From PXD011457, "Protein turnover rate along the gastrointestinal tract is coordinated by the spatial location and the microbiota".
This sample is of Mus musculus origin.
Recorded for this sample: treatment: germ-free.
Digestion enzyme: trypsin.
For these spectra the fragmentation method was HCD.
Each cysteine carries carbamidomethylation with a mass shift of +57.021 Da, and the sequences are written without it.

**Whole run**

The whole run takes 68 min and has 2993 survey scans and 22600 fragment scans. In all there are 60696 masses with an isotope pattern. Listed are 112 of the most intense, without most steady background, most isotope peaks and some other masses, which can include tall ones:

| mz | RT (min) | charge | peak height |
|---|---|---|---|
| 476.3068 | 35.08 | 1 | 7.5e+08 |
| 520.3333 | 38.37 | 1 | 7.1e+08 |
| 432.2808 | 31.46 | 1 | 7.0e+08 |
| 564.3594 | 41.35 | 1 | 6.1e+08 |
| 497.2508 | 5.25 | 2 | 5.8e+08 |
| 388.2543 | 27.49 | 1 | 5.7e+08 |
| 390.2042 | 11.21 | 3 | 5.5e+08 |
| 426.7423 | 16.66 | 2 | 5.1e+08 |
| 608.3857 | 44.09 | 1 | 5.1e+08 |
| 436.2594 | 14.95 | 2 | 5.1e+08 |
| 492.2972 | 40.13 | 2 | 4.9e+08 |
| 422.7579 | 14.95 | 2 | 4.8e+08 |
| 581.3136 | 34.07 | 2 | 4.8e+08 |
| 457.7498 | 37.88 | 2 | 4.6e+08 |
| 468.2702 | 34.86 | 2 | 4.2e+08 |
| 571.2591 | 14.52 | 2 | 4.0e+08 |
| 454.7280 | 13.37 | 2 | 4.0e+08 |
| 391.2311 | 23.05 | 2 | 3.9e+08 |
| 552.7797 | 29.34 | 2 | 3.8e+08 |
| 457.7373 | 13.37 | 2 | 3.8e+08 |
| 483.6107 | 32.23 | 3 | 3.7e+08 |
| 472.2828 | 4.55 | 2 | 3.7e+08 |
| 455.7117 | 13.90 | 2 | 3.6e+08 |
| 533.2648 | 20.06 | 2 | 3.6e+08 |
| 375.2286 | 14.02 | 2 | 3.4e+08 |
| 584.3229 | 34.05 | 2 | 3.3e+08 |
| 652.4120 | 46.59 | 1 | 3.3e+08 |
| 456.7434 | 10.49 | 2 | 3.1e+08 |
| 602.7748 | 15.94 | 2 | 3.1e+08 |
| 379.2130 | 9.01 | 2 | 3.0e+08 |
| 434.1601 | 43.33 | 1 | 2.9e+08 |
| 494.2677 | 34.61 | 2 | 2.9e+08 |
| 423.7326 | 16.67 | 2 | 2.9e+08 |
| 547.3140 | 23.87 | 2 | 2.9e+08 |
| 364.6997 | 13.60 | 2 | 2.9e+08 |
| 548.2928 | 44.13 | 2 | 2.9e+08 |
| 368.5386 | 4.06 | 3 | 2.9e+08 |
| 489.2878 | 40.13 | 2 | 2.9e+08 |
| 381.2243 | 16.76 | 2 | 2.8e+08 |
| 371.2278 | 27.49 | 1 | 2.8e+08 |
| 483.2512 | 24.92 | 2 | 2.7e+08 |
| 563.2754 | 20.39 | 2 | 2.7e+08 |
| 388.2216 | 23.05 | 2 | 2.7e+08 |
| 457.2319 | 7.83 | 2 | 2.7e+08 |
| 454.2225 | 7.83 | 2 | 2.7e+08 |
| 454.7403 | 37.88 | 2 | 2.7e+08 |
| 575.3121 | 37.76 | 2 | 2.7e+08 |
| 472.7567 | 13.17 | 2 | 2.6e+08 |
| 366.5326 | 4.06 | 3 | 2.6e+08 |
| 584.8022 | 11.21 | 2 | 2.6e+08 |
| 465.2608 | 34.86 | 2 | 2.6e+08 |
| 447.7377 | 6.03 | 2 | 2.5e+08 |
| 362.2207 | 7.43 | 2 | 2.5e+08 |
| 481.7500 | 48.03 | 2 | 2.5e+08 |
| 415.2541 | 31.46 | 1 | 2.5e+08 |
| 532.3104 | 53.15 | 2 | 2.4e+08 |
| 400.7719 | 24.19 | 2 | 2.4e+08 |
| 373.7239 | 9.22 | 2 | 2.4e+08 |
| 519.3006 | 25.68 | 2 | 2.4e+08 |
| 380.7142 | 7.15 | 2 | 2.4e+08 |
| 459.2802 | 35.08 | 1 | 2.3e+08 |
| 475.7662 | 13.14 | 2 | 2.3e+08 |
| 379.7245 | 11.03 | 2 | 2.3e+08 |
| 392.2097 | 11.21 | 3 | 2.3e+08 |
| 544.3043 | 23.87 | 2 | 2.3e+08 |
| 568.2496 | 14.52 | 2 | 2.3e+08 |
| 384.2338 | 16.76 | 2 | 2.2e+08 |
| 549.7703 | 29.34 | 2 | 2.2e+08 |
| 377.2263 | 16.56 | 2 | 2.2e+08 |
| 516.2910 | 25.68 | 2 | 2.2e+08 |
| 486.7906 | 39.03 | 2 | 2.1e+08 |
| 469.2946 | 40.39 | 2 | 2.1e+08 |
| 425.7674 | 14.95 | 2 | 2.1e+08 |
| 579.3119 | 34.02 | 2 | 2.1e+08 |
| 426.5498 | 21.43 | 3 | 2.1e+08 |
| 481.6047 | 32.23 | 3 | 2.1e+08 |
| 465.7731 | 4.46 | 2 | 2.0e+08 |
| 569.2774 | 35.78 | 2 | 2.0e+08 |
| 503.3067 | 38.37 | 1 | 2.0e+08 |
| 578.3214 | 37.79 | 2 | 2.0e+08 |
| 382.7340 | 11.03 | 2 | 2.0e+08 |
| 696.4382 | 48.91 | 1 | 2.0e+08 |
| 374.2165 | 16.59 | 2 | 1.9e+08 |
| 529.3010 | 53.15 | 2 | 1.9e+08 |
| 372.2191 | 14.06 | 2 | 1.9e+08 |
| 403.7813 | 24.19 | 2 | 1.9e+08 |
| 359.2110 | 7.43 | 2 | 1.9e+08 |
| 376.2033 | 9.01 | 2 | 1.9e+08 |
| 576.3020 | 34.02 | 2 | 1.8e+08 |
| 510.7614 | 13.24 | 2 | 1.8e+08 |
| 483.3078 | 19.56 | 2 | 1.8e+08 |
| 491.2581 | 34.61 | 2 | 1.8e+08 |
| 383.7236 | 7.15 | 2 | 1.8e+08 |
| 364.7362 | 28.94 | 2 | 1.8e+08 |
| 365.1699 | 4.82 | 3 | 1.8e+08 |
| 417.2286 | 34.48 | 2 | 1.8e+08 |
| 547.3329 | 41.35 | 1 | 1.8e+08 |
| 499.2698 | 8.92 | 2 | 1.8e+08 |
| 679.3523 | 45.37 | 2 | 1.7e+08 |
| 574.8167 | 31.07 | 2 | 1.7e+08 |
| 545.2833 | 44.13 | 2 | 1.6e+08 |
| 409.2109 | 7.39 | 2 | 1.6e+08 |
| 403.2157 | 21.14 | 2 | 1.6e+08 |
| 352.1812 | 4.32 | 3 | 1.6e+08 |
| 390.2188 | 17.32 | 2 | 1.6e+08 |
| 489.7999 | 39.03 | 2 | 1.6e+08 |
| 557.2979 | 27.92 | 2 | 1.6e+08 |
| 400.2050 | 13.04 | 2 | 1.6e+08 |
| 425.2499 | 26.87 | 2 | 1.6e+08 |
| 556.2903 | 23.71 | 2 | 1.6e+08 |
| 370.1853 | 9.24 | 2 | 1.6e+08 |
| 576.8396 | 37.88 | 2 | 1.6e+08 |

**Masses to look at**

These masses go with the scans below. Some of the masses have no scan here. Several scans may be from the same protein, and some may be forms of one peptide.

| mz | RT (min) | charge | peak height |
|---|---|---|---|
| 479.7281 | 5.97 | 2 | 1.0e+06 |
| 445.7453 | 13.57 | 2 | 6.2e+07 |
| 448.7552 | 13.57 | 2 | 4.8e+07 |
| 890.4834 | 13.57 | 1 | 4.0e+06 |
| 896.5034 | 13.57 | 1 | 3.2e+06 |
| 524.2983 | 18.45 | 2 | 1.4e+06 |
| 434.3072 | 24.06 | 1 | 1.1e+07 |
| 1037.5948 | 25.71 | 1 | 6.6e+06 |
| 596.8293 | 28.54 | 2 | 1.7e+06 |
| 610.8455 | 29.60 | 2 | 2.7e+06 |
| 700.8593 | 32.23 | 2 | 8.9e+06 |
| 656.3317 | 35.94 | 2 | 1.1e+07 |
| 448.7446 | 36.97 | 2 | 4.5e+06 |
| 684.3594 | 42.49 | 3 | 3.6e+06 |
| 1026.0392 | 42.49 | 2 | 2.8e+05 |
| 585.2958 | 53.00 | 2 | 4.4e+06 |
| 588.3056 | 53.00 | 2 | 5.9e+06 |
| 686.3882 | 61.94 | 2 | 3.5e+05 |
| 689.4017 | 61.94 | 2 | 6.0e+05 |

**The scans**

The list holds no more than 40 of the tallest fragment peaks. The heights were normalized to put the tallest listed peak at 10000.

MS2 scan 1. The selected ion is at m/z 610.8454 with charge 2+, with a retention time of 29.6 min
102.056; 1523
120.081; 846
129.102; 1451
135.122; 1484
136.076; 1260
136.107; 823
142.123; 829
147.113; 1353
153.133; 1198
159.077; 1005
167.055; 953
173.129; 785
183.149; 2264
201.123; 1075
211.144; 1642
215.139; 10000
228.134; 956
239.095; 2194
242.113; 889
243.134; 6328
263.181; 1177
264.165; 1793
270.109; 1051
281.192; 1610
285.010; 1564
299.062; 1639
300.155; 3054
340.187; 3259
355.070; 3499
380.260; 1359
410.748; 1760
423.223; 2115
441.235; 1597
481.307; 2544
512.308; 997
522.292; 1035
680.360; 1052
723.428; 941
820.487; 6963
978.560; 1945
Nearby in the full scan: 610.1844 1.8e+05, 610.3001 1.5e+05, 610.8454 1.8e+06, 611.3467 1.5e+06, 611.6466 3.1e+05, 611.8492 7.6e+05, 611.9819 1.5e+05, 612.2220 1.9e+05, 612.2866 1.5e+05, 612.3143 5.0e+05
Suggested sequence: IEGTPLETVQK[Label:13C(6)]
Confidence: 99%
Also possible: -
Peaks accounted for:
| m/z | ion |
|---|---|
| 102.056 | immonium E |
| 135.122 | y1-H2O |
| 136.107 | y1-NH3 |
| 153.133 | y1 |
| 159.077 | int. GT |
| 173.129 | int. TV-CO |
| 183.149 | int. PL-CO |
| 201.123 | int. TV |
| 211.144 | int. PL |
| 215.139 | a2 |
| 228.134 | int. VQ |
| 243.134 | b2 |
| 263.181 | y2-H2O |
| 264.165 | y2-NH3 |
| 281.192 | y2 |
| 300.155 | b3 |
| 340.187 | int. PLE |
| 380.260 | y3 |
| 410.748 | y7++ |
| 441.235 | int. TPLE |
| 481.307 | y4 |
| 723.428 | y6 |
| 820.487 | y7 |
| 978.560 | y9 |

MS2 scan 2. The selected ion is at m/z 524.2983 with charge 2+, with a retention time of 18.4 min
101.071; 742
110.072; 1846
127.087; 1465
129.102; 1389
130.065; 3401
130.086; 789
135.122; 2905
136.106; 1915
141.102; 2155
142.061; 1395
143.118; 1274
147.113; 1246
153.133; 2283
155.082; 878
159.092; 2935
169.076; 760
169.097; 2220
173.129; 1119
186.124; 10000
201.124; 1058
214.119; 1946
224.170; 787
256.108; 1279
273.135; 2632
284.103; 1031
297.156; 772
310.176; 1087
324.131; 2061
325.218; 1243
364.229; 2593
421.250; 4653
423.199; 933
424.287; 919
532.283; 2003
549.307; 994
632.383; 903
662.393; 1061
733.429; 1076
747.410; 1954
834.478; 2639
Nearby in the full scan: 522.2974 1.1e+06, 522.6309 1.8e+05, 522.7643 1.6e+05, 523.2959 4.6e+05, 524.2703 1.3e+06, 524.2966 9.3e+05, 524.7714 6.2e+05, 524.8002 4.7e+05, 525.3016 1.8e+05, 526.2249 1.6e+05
Suggested sequence: NVTAIQGPGGK[Label:13C(6)]
Confidence: 99%
Also possible: -
Peaks accounted for:
| m/z | ion |
|---|---|
| 101.071 | immonium Q |
| 127.087 | int. GP-CO |
| 135.122 | y1-H2O |
| 136.106 | y1-NH3 |
| 153.133 | y1 |
| 155.082 | int. GP |
| 173.129 | int. VT-CO |
| 186.124 | a2 |
| 201.124 | int. VT |
| 214.119 | b2 |
| 297.156 | b3-H2O |
| 364.229 | y4 |
| 421.250 | y5 |
| 532.283 | y6-NH3 |
| 549.307 | y6 |
| 662.393 | y7 |
| 733.429 | y8 |
| 834.478 | y9 |

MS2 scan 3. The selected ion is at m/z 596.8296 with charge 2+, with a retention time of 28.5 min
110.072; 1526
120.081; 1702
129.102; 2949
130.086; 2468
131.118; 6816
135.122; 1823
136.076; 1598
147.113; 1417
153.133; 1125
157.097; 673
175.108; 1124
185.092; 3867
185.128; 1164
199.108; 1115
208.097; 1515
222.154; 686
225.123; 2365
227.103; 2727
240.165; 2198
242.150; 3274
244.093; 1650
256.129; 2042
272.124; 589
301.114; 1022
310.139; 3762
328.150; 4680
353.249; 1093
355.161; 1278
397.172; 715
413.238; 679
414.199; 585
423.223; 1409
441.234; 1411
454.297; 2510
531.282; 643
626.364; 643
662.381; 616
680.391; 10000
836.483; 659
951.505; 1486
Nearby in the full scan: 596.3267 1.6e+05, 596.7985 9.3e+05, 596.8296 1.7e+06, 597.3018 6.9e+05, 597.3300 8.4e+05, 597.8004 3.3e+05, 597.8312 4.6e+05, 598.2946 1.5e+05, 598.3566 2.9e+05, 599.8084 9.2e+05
Suggested sequence: LQDGVPETISK[Label:13C(6)]
Confidence: 99%
Also possible: -
Peaks accounted for:
| m/z | ion |
|---|---|
| 135.122 | y1-H2O |
| 153.133 | y1 |
| 222.154 | y2-H2O |
| 225.123 | b2-NH3 |
| 240.165 | y2 |
| 242.150 | b2 |
| 272.124 | int. DGV |
| 301.114 | int. QDG |
| 310.139 | int. PET-H2O |
| 328.150 | int. PET |
| 353.249 | y3 |
| 397.172 | b4-NH3 |
| 414.199 | b4 |
| 441.234 | int. PETI |
| 454.297 | y4 |
| 531.282 | y10-H2O++ |
| 662.381 | y6-H2O |
| 680.391 | y6 |
| 836.483 | y8 |
| 951.505 | y9 |

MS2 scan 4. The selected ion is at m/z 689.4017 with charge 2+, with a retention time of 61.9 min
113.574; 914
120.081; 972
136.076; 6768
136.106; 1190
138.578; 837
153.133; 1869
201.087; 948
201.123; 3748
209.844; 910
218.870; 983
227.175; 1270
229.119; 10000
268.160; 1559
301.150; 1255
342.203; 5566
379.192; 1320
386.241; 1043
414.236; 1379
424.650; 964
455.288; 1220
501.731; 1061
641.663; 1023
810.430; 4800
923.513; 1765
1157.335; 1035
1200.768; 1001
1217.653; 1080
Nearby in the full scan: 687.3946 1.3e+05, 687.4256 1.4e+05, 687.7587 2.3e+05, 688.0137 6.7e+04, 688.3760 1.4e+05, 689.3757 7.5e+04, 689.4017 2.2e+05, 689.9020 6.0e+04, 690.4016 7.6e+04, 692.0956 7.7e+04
Suggested sequence: DLILLGATAIEDK[Label:13C(6)]
Confidence: 99%
Also possible: -
Peaks accounted for:
| m/z | ion |
|---|---|
| 136.106 | y1-NH3 |
| 153.133 | y1 |
| 201.123 | a2 |
| 227.175 | int. LI |
| 229.119 | b2 |
| 268.160 | y2 |
| 301.150 | int. GATA |
| 342.203 | b3 |
| 379.192 | y3-H2O |
| 455.288 | b4 |
| 810.430 | y8 |
| 923.513 | y9 |

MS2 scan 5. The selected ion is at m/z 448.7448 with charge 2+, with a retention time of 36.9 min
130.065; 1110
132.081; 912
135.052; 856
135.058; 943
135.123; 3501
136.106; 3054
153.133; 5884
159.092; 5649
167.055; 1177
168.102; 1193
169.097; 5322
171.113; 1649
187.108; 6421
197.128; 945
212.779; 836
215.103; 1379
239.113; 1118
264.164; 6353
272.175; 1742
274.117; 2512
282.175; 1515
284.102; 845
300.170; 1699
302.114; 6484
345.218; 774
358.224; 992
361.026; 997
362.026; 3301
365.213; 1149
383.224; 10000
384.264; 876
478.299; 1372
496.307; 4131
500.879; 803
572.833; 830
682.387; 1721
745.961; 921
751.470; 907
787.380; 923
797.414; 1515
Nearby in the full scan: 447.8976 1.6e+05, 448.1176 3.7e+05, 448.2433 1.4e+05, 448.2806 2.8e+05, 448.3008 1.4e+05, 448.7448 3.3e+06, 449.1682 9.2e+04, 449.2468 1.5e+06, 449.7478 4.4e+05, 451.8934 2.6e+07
Suggested sequence: VDWLTEK[Label:13C(6)]
Confidence: 99%
Also possible: -
Peaks accounted for:
| m/z | ion |
|---|---|
| 135.123 | y1-H2O |
| 136.106 | y1-NH3 |
| 153.133 | y1 |
| 159.092 | immonium W |
| 187.108 | a2 |
| 215.103 | b2 |
| 264.164 | y2-H2O |
| 272.175 | int. WL-CO |
| 274.117 | int. DW-CO |
| 282.175 | y2 |
| 300.170 | int. WL |
| 302.114 | int. DW |
| 365.213 | y3-H2O |
| 383.224 | y3 |
| 478.299 | y4-H2O |
| 496.307 | y4 |
| 682.387 | y5 |
| 797.414 | y6 |

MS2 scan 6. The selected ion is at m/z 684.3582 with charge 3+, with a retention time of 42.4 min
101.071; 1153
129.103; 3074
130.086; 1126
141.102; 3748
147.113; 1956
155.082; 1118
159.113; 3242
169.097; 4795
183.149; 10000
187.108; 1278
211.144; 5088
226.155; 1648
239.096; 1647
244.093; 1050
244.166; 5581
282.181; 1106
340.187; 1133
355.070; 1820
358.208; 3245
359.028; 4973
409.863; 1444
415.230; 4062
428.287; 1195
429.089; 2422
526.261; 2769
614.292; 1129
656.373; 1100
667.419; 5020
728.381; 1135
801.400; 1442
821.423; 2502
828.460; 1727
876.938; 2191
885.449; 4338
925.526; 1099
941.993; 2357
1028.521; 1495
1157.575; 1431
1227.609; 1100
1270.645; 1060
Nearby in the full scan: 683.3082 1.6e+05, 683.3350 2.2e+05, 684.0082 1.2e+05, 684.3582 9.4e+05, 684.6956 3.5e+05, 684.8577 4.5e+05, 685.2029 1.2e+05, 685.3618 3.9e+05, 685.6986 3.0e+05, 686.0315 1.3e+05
Suggested sequence: APIQWEERNVTAIQGPGGK
Confidence: 99%
Also possible: -
Peaks accounted for:
| m/z | ion |
|---|---|
| 101.071 | immonium Q |
| 129.103 | y1-H2O |
| 130.086 | y1-NH3 |
| 141.102 | a2 |
| 147.113 | y1 |
| 169.097 | b2 |
| 187.108 | y2-NH3 |
| 282.181 | b3 |
| 358.208 | y4 |
| 415.230 | y5 |
| 526.261 | y6-NH3 |
| 656.373 | y7 |
| 728.381 | y14++ |
| 821.423 | y15++ |
| 828.460 | y9 |
| 876.938 | y16-NH3++ |
| 885.449 | y16++ |
| 941.993 | y17++ |

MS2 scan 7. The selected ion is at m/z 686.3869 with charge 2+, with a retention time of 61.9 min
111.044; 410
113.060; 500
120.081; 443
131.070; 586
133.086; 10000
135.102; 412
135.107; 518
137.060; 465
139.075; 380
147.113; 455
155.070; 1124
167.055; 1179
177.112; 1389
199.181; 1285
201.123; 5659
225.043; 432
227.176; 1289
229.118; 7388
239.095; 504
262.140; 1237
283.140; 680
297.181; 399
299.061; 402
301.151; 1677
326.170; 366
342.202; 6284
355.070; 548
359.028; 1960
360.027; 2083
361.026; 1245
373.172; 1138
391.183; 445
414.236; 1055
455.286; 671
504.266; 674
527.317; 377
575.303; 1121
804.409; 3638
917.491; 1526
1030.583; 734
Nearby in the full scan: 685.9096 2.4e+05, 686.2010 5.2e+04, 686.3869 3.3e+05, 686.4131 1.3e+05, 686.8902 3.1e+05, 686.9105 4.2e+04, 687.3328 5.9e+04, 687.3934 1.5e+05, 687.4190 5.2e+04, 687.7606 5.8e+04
Relative to scan 4, the neutral mass is about 6.03 Da lighter. Recurring here: that scan's b2, b3 and b4. Moved by the same mass: scan 4's y8 to 804.409, y9 to 917.491.
Suggested sequence: DLILLGATAIEDK
Confidence: 90%
Also possible: -
Peaks accounted for:
| m/z | ion |
|---|---|
| 147.113 | y1 |
| 199.181 | int. LI-CO |
| 201.123 | a2 |
| 227.176 | int. LI |
| 229.118 | b2 |
| 262.140 | y2 |
| 301.151 | int. GATA |
| 342.202 | b3 |
| 373.172 | y3-H2O |
| 391.183 | y3 |
| 455.286 | b4 |
| 504.266 | y4 |
| 575.303 | y5 |
| 804.409 | y8 |
| 917.491 | y9 |
| 1030.583 | y10 |

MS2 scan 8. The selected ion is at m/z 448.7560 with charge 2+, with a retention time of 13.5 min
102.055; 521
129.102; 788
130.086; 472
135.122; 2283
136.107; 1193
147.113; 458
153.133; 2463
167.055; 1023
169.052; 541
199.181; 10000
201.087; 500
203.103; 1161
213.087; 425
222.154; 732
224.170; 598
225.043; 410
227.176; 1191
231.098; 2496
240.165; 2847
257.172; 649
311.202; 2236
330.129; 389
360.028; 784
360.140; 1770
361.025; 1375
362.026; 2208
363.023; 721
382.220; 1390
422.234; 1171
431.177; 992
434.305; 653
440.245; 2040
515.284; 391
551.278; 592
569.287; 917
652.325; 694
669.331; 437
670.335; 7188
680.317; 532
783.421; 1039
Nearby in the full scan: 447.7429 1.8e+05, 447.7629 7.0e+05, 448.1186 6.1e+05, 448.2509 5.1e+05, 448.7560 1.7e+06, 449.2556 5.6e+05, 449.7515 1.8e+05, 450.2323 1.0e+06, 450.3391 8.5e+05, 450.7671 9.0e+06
Suggested sequence: LITEEASK[Label:13C(6)]
Confidence: 99%
Also possible: -
Peaks accounted for:
| m/z | ion |
|---|---|
| 102.055 | immonium E |
| 135.122 | y1-H2O |
| 136.107 | y1-NH3 |
| 153.133 | y1 |
| 199.181 | a2 |
| 201.087 | int. EA |
| 203.103 | int. TE-CO |
| 213.087 | int. TE-H2O |
| 222.154 | y2-H2O |
| 227.176 | b2 |
| 231.098 | int. TE |
| 240.165 | y2 |
| 311.202 | y3 |
| 330.129 | int. EEA |
| 360.140 | int. TEE |
| 422.234 | y4-H2O |
| 431.177 | int. TEEA |
| 440.245 | y4 |
| 551.278 | y5-H2O |
| 569.287 | y5 |
| 652.325 | y6-H2O |
| 670.335 | y6 |
| 783.421 | y7 |

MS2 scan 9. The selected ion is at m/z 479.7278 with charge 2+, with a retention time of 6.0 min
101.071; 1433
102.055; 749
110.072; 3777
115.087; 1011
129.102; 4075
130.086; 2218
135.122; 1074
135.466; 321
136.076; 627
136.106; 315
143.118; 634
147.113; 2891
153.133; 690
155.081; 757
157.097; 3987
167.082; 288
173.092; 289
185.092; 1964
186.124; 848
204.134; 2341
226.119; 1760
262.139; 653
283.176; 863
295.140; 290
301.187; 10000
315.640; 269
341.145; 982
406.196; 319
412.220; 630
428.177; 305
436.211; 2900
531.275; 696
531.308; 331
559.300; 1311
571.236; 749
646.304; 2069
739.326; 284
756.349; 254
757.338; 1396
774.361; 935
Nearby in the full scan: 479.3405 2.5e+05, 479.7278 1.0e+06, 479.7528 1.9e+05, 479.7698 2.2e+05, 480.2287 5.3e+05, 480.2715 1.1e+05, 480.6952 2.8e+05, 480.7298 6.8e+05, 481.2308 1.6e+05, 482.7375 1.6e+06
Suggested sequence: SPQDTEPGK
Confidence: 99%
Also possible: -
Peaks accounted for:
| m/z | ion |
|---|---|
| 101.071 | immonium Q |
| 102.055 | immonium E |
| 129.102 | y1-H2O |
| 130.086 | y1-NH3 |
| 147.113 | y1 |
| 155.081 | int. PG |
| 157.097 | a2 |
| 167.082 | b2-H2O |
| 185.092 | b2 |
| 186.124 | y2-H2O |
| 204.134 | y2 |
| 226.119 | int. PQ |
| 283.176 | y3-H2O |
| 295.140 | b3-H2O |
| 301.187 | y3 |
| 341.145 | int. PQD |
| 412.220 | y4-H2O |
| 428.177 | b4 |
| 436.211 | y8++ |
| 531.275 | y5 |
| 571.236 | int. PQDTE |
| 646.304 | y6 |
| 756.349 | y7-H2O |
| 757.338 | y7-NH3 |
| 774.361 | y7 |

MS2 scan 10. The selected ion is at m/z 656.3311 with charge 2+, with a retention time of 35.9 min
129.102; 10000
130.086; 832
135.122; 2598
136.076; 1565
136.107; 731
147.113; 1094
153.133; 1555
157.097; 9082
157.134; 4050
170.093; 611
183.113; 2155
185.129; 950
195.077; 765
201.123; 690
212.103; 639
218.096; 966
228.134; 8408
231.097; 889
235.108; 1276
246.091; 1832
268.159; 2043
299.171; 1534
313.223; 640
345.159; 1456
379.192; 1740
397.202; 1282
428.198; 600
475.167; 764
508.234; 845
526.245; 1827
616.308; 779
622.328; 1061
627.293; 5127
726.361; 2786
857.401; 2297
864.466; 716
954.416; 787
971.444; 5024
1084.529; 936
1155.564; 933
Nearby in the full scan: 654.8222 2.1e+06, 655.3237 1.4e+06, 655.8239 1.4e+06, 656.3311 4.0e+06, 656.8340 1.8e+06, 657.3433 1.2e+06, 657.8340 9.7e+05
Suggested sequence: GVAINMVTEEDK[Label:13C(6)]
Confidence: 99%
Also possible: -
Peaks accounted for:
| m/z | ion |
|---|---|
| 129.102 | a2 |
| 135.122 | y1-H2O |
| 136.107 | y1-NH3 |
| 153.133 | y1 |
| 157.097 | b2 |
| 157.134 | int. AI-CO |
| 183.113 | int. VT-H2O |
| 185.129 | int. AI |
| 201.123 | int. VT |
| 218.096 | int. NM-CO |
| 228.134 | b3 |
| 231.097 | int. TE |
| 246.091 | int. NM |
| 268.159 | y2 |
| 299.171 | int. AIN |
| 345.159 | int. NMV |
| 379.192 | y3-H2O |
| 397.202 | y3 |
| 475.167 | int. TEED |
| 508.234 | y4-H2O |
| 526.245 | y4 |
| 627.293 | y5 |
| 726.361 | y6 |
| 857.401 | y7 |
| 954.416 | y8-NH3 |
| 971.444 | y8 |
| 1084.529 | y9 |
| 1155.564 | y10 |

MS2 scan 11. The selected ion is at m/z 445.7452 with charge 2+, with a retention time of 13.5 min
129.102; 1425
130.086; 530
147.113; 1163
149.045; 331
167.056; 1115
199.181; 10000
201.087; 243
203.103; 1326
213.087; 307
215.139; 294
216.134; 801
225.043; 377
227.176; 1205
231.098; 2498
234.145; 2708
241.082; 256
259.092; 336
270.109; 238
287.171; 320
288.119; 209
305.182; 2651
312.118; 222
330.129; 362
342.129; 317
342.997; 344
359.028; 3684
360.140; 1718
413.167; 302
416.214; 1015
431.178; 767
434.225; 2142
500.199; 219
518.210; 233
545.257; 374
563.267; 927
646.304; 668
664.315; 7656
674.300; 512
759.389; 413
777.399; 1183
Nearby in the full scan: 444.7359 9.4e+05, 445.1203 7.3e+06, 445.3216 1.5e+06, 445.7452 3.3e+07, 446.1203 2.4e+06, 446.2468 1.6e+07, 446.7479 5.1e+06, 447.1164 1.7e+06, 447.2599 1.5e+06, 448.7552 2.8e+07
Relative to scan 8, the neutral mass is about 6.02 Da lighter. The peaks in common include scan 8's b2. Moved by the same mass: that scan's y1 to 147.113, y2 to 234.145, y3 to 305.182, y4 to 434.225, y5 to 563.267.
Suggested sequence: LITEEASK
Confidence: 99%
Also possible: -
Peaks accounted for:
| m/z | ion |
|---|---|
| 129.102 | y1-H2O |
| 130.086 | y1-NH3 |
| 147.113 | y1 |
| 199.181 | a2 |
| 201.087 | int. EA |
| 203.103 | int. TE-CO |
| 213.087 | int. TE-H2O |
| 215.139 | int. IT |
| 216.134 | y2-H2O |
| 227.176 | b2 |
| 231.098 | int. TE |
| 234.145 | y2 |
| 241.082 | int. EE-H2O |
| 259.092 | int. EE |
| 270.109 | int. EAS-H2O |
| 287.171 | y3-H2O |
| 288.119 | int. EAS |
| 305.182 | y3 |
| 312.118 | int. EEA-H2O |
| 330.129 | int. EEA |
| 342.129 | int. TEE-H2O |
| 360.140 | int. TEE |
| 416.214 | y4-H2O |
| 431.178 | int. TEEA |
| 434.225 | y4 |
| 545.257 | y5-H2O |
| 563.267 | y5 |
| 646.304 | y6-H2O |
| 664.315 | y6 |
| 759.389 | y7-H2O |
| 777.399 | y7 |

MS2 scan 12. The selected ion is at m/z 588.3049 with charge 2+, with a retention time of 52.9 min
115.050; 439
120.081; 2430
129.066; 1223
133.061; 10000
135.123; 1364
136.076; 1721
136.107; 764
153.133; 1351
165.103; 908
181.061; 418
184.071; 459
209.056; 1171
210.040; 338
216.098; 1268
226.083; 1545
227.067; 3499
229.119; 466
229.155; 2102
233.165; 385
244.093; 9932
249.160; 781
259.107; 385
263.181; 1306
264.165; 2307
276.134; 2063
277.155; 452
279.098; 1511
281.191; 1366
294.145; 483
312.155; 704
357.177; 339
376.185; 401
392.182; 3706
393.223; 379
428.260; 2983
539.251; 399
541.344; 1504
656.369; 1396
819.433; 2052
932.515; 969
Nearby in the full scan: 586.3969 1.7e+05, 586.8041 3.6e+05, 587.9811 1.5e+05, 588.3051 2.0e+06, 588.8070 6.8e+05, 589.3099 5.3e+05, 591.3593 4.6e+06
Suggested sequence: DQIYDIFQK[Label:13C(6)]
Confidence: 99%
Also possible: -
Peaks accounted for:
| m/z | ion |
|---|---|
| 120.081 | immonium F |
| 135.123 | y1-H2O |
| 136.076 | immonium Y |
| 136.107 | y1-NH3 |
| 153.133 | y1 |
| 216.098 | a2 |
| 226.083 | b2-H2O |
| 227.067 | b2-NH3 |
| 229.119 | int. DI |
| 244.093 | b2 |
| 249.160 | int. IY-CO |
| 263.181 | y2-H2O |
| 264.165 | y2-NH3 |
| 276.134 | int. FQ |
| 277.155 | int. IY |
| 279.098 | int. YD |
| 281.191 | y2 |
| 357.177 | b3 |
| 376.185 | int. DIF |
| 392.182 | int. IYD |
| 428.260 | y3 |
| 539.251 | int. YDIF |
| 541.344 | y4 |
| 656.369 | y5 |
| 819.433 | y6 |
| 932.515 | y7 |

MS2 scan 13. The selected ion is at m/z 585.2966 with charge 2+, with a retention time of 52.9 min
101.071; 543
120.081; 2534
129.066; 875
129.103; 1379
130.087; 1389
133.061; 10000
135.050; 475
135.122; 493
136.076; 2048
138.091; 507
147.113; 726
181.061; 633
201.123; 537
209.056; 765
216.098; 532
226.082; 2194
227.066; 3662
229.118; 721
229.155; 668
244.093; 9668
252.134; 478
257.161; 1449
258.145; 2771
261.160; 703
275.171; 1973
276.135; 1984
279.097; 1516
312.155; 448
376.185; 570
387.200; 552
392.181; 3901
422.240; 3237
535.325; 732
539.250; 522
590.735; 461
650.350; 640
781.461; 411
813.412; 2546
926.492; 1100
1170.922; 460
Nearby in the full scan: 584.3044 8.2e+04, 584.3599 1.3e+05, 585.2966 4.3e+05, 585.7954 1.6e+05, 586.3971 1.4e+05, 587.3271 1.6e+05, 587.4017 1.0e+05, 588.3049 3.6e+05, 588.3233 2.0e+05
Compared with scan 12, this peptide measures about 6.02 Da lighter. Shared peaks include that scan's b2. Shifted by that mass: scan 12's y1 to 147.113, y2 to 275.171, y3 to 422.240, y4 to 535.325, y5 to 650.350.
Suggested sequence: DQIYDIFQK
Confidence: 99%
Also possible: -
Peaks accounted for:
| m/z | ion |
|---|---|
| 101.071 | immonium Q |
| 120.081 | immonium F |
| 129.103 | y1-H2O |
| 130.087 | y1-NH3 |
| 136.076 | immonium Y |
| 147.113 | y1 |
| 201.123 | int. DI-CO |
| 216.098 | a2 |
| 226.082 | b2-H2O |
| 227.066 | b2-NH3 |
| 229.118 | int. DI |
| 244.093 | b2 |
| 257.161 | y2-H2O |
| 258.145 | y2-NH3 |
| 261.160 | int. IF |
| 275.171 | y2 |
| 276.135 | int. FQ |
| 279.097 | int. YD |
| 376.185 | int. DIF |
| 392.181 | int. IYD |
| 422.240 | y3 |
| 535.325 | y4 |
| 539.250 | int. YDIF |
| 650.350 | y5 |
| 813.412 | y6 |
| 926.492 | y7 |

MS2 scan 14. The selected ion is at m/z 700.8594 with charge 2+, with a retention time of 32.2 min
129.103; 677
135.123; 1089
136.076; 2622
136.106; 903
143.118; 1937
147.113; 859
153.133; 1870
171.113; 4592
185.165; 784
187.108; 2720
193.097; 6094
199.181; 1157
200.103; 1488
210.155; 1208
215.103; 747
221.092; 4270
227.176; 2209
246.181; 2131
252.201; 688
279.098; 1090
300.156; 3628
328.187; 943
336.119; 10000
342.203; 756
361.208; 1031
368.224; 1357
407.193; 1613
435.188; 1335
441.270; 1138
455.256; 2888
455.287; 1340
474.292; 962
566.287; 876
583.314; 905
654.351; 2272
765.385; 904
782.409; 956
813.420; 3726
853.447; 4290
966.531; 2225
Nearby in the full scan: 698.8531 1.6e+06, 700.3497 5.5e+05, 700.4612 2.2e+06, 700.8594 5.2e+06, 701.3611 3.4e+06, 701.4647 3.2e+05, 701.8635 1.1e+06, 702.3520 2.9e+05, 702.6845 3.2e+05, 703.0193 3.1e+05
Suggested sequence: GYDVIAQAQSGTGK[Label:13C(6)]
Confidence: 99%
Also possible: -
Peaks accounted for:
| m/z | ion |
|---|---|
| 135.123 | y1-H2O |
| 136.076 | immonium Y |
| 136.106 | y1-NH3 |
| 153.133 | y1 |
| 187.108 | int. DV-CO |
| 193.097 | a2 |
| 200.103 | int. AQ |
| 210.155 | y2 |
| 215.103 | int. DV |
| 221.092 | b2 |
| 279.098 | int. YD |
| 328.187 | int. DVI |
| 336.119 | b3 |
| 368.224 | y4 |
| 407.193 | a4 |
| 435.188 | b4 |
| 455.256 | y5 |
| 566.287 | y6-NH3 |
| 583.314 | y6 |
| 654.351 | y7 |
| 765.385 | y8-NH3 |
| 782.409 | y8 |
| 853.447 | y9 |
| 966.531 | y10 |

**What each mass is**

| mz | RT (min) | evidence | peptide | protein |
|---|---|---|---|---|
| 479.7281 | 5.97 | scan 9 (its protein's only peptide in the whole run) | SPQDTEPGK | Parm1 (rests on one peptide) |
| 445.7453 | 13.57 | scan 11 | LITEEASK | Idh3a |
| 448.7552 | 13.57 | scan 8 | LITEEASK[Label:13C(6)] | Idh3a |
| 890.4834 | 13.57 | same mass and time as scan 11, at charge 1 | LITEEASK | Idh3a |
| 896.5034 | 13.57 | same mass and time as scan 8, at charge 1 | LITEEASK[Label:13C(6)] | Idh3a |
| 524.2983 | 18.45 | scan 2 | NVTAIQGPGGK[Label:13C(6)] | Idh3a |
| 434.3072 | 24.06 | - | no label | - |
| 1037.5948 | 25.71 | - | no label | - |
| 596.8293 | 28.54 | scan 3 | LQDGVPETISK[Label:13C(6)] | Atp8b1 |
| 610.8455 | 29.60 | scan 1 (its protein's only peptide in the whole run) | IEGTPLETVQK[Label:13C(6)] | Ndufb3 (rests on one peptide) |
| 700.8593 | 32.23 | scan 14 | GYDVIAQAQSGTGK[Label:13C(6)] | Eif4a1 (or a close relative) |
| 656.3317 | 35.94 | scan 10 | GVAINMVTEEDK[Label:13C(6)] | Eif4a1 |
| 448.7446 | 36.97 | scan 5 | VDWLTEK[Label:13C(6)] | Eif4a1 (or a close relative) |
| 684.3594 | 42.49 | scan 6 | APIQWEERNVTAIQGPGGK | Idh3a |
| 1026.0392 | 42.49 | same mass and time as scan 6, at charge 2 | APIQWEERNVTAIQGPGGK | Idh3a |
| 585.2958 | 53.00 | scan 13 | DQIYDIFQK | Eif4a1 |
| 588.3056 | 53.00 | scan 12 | DQIYDIFQK[Label:13C(6)] | Eif4a1 |
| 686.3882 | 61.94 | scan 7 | DLILLGATAIEDK | Atp8b1 |
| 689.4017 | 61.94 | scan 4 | DLILLGATAIEDK[Label:13C(6)] | Atp8b1 |

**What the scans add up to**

- Scans 2, 6, 8 and 11: 3 peptides of Isocitrate dehydrogenase [NAD] subunit alpha, mitochondrial (Idh3a, Q9D6R2). These scans cover residues 59-77 and 170-177 of its 366 residues.
- Scans 3, 4 and 7: 2 peptides of Phospholipid-transporting ATPase IC (Atp8b1, Q148W0). These scans cover residues 697-720 of its 1251 residues.
- Scans 5, 10, 12, 13 and 14: 4 peptides of Eukaryotic initiation factor 4A-I (Eif4a1, P60843). These scans cover residues 69-82, 194-202, 285-291 and 370-381 of its 406 residues. 2 of the peptides could also come from a close relative.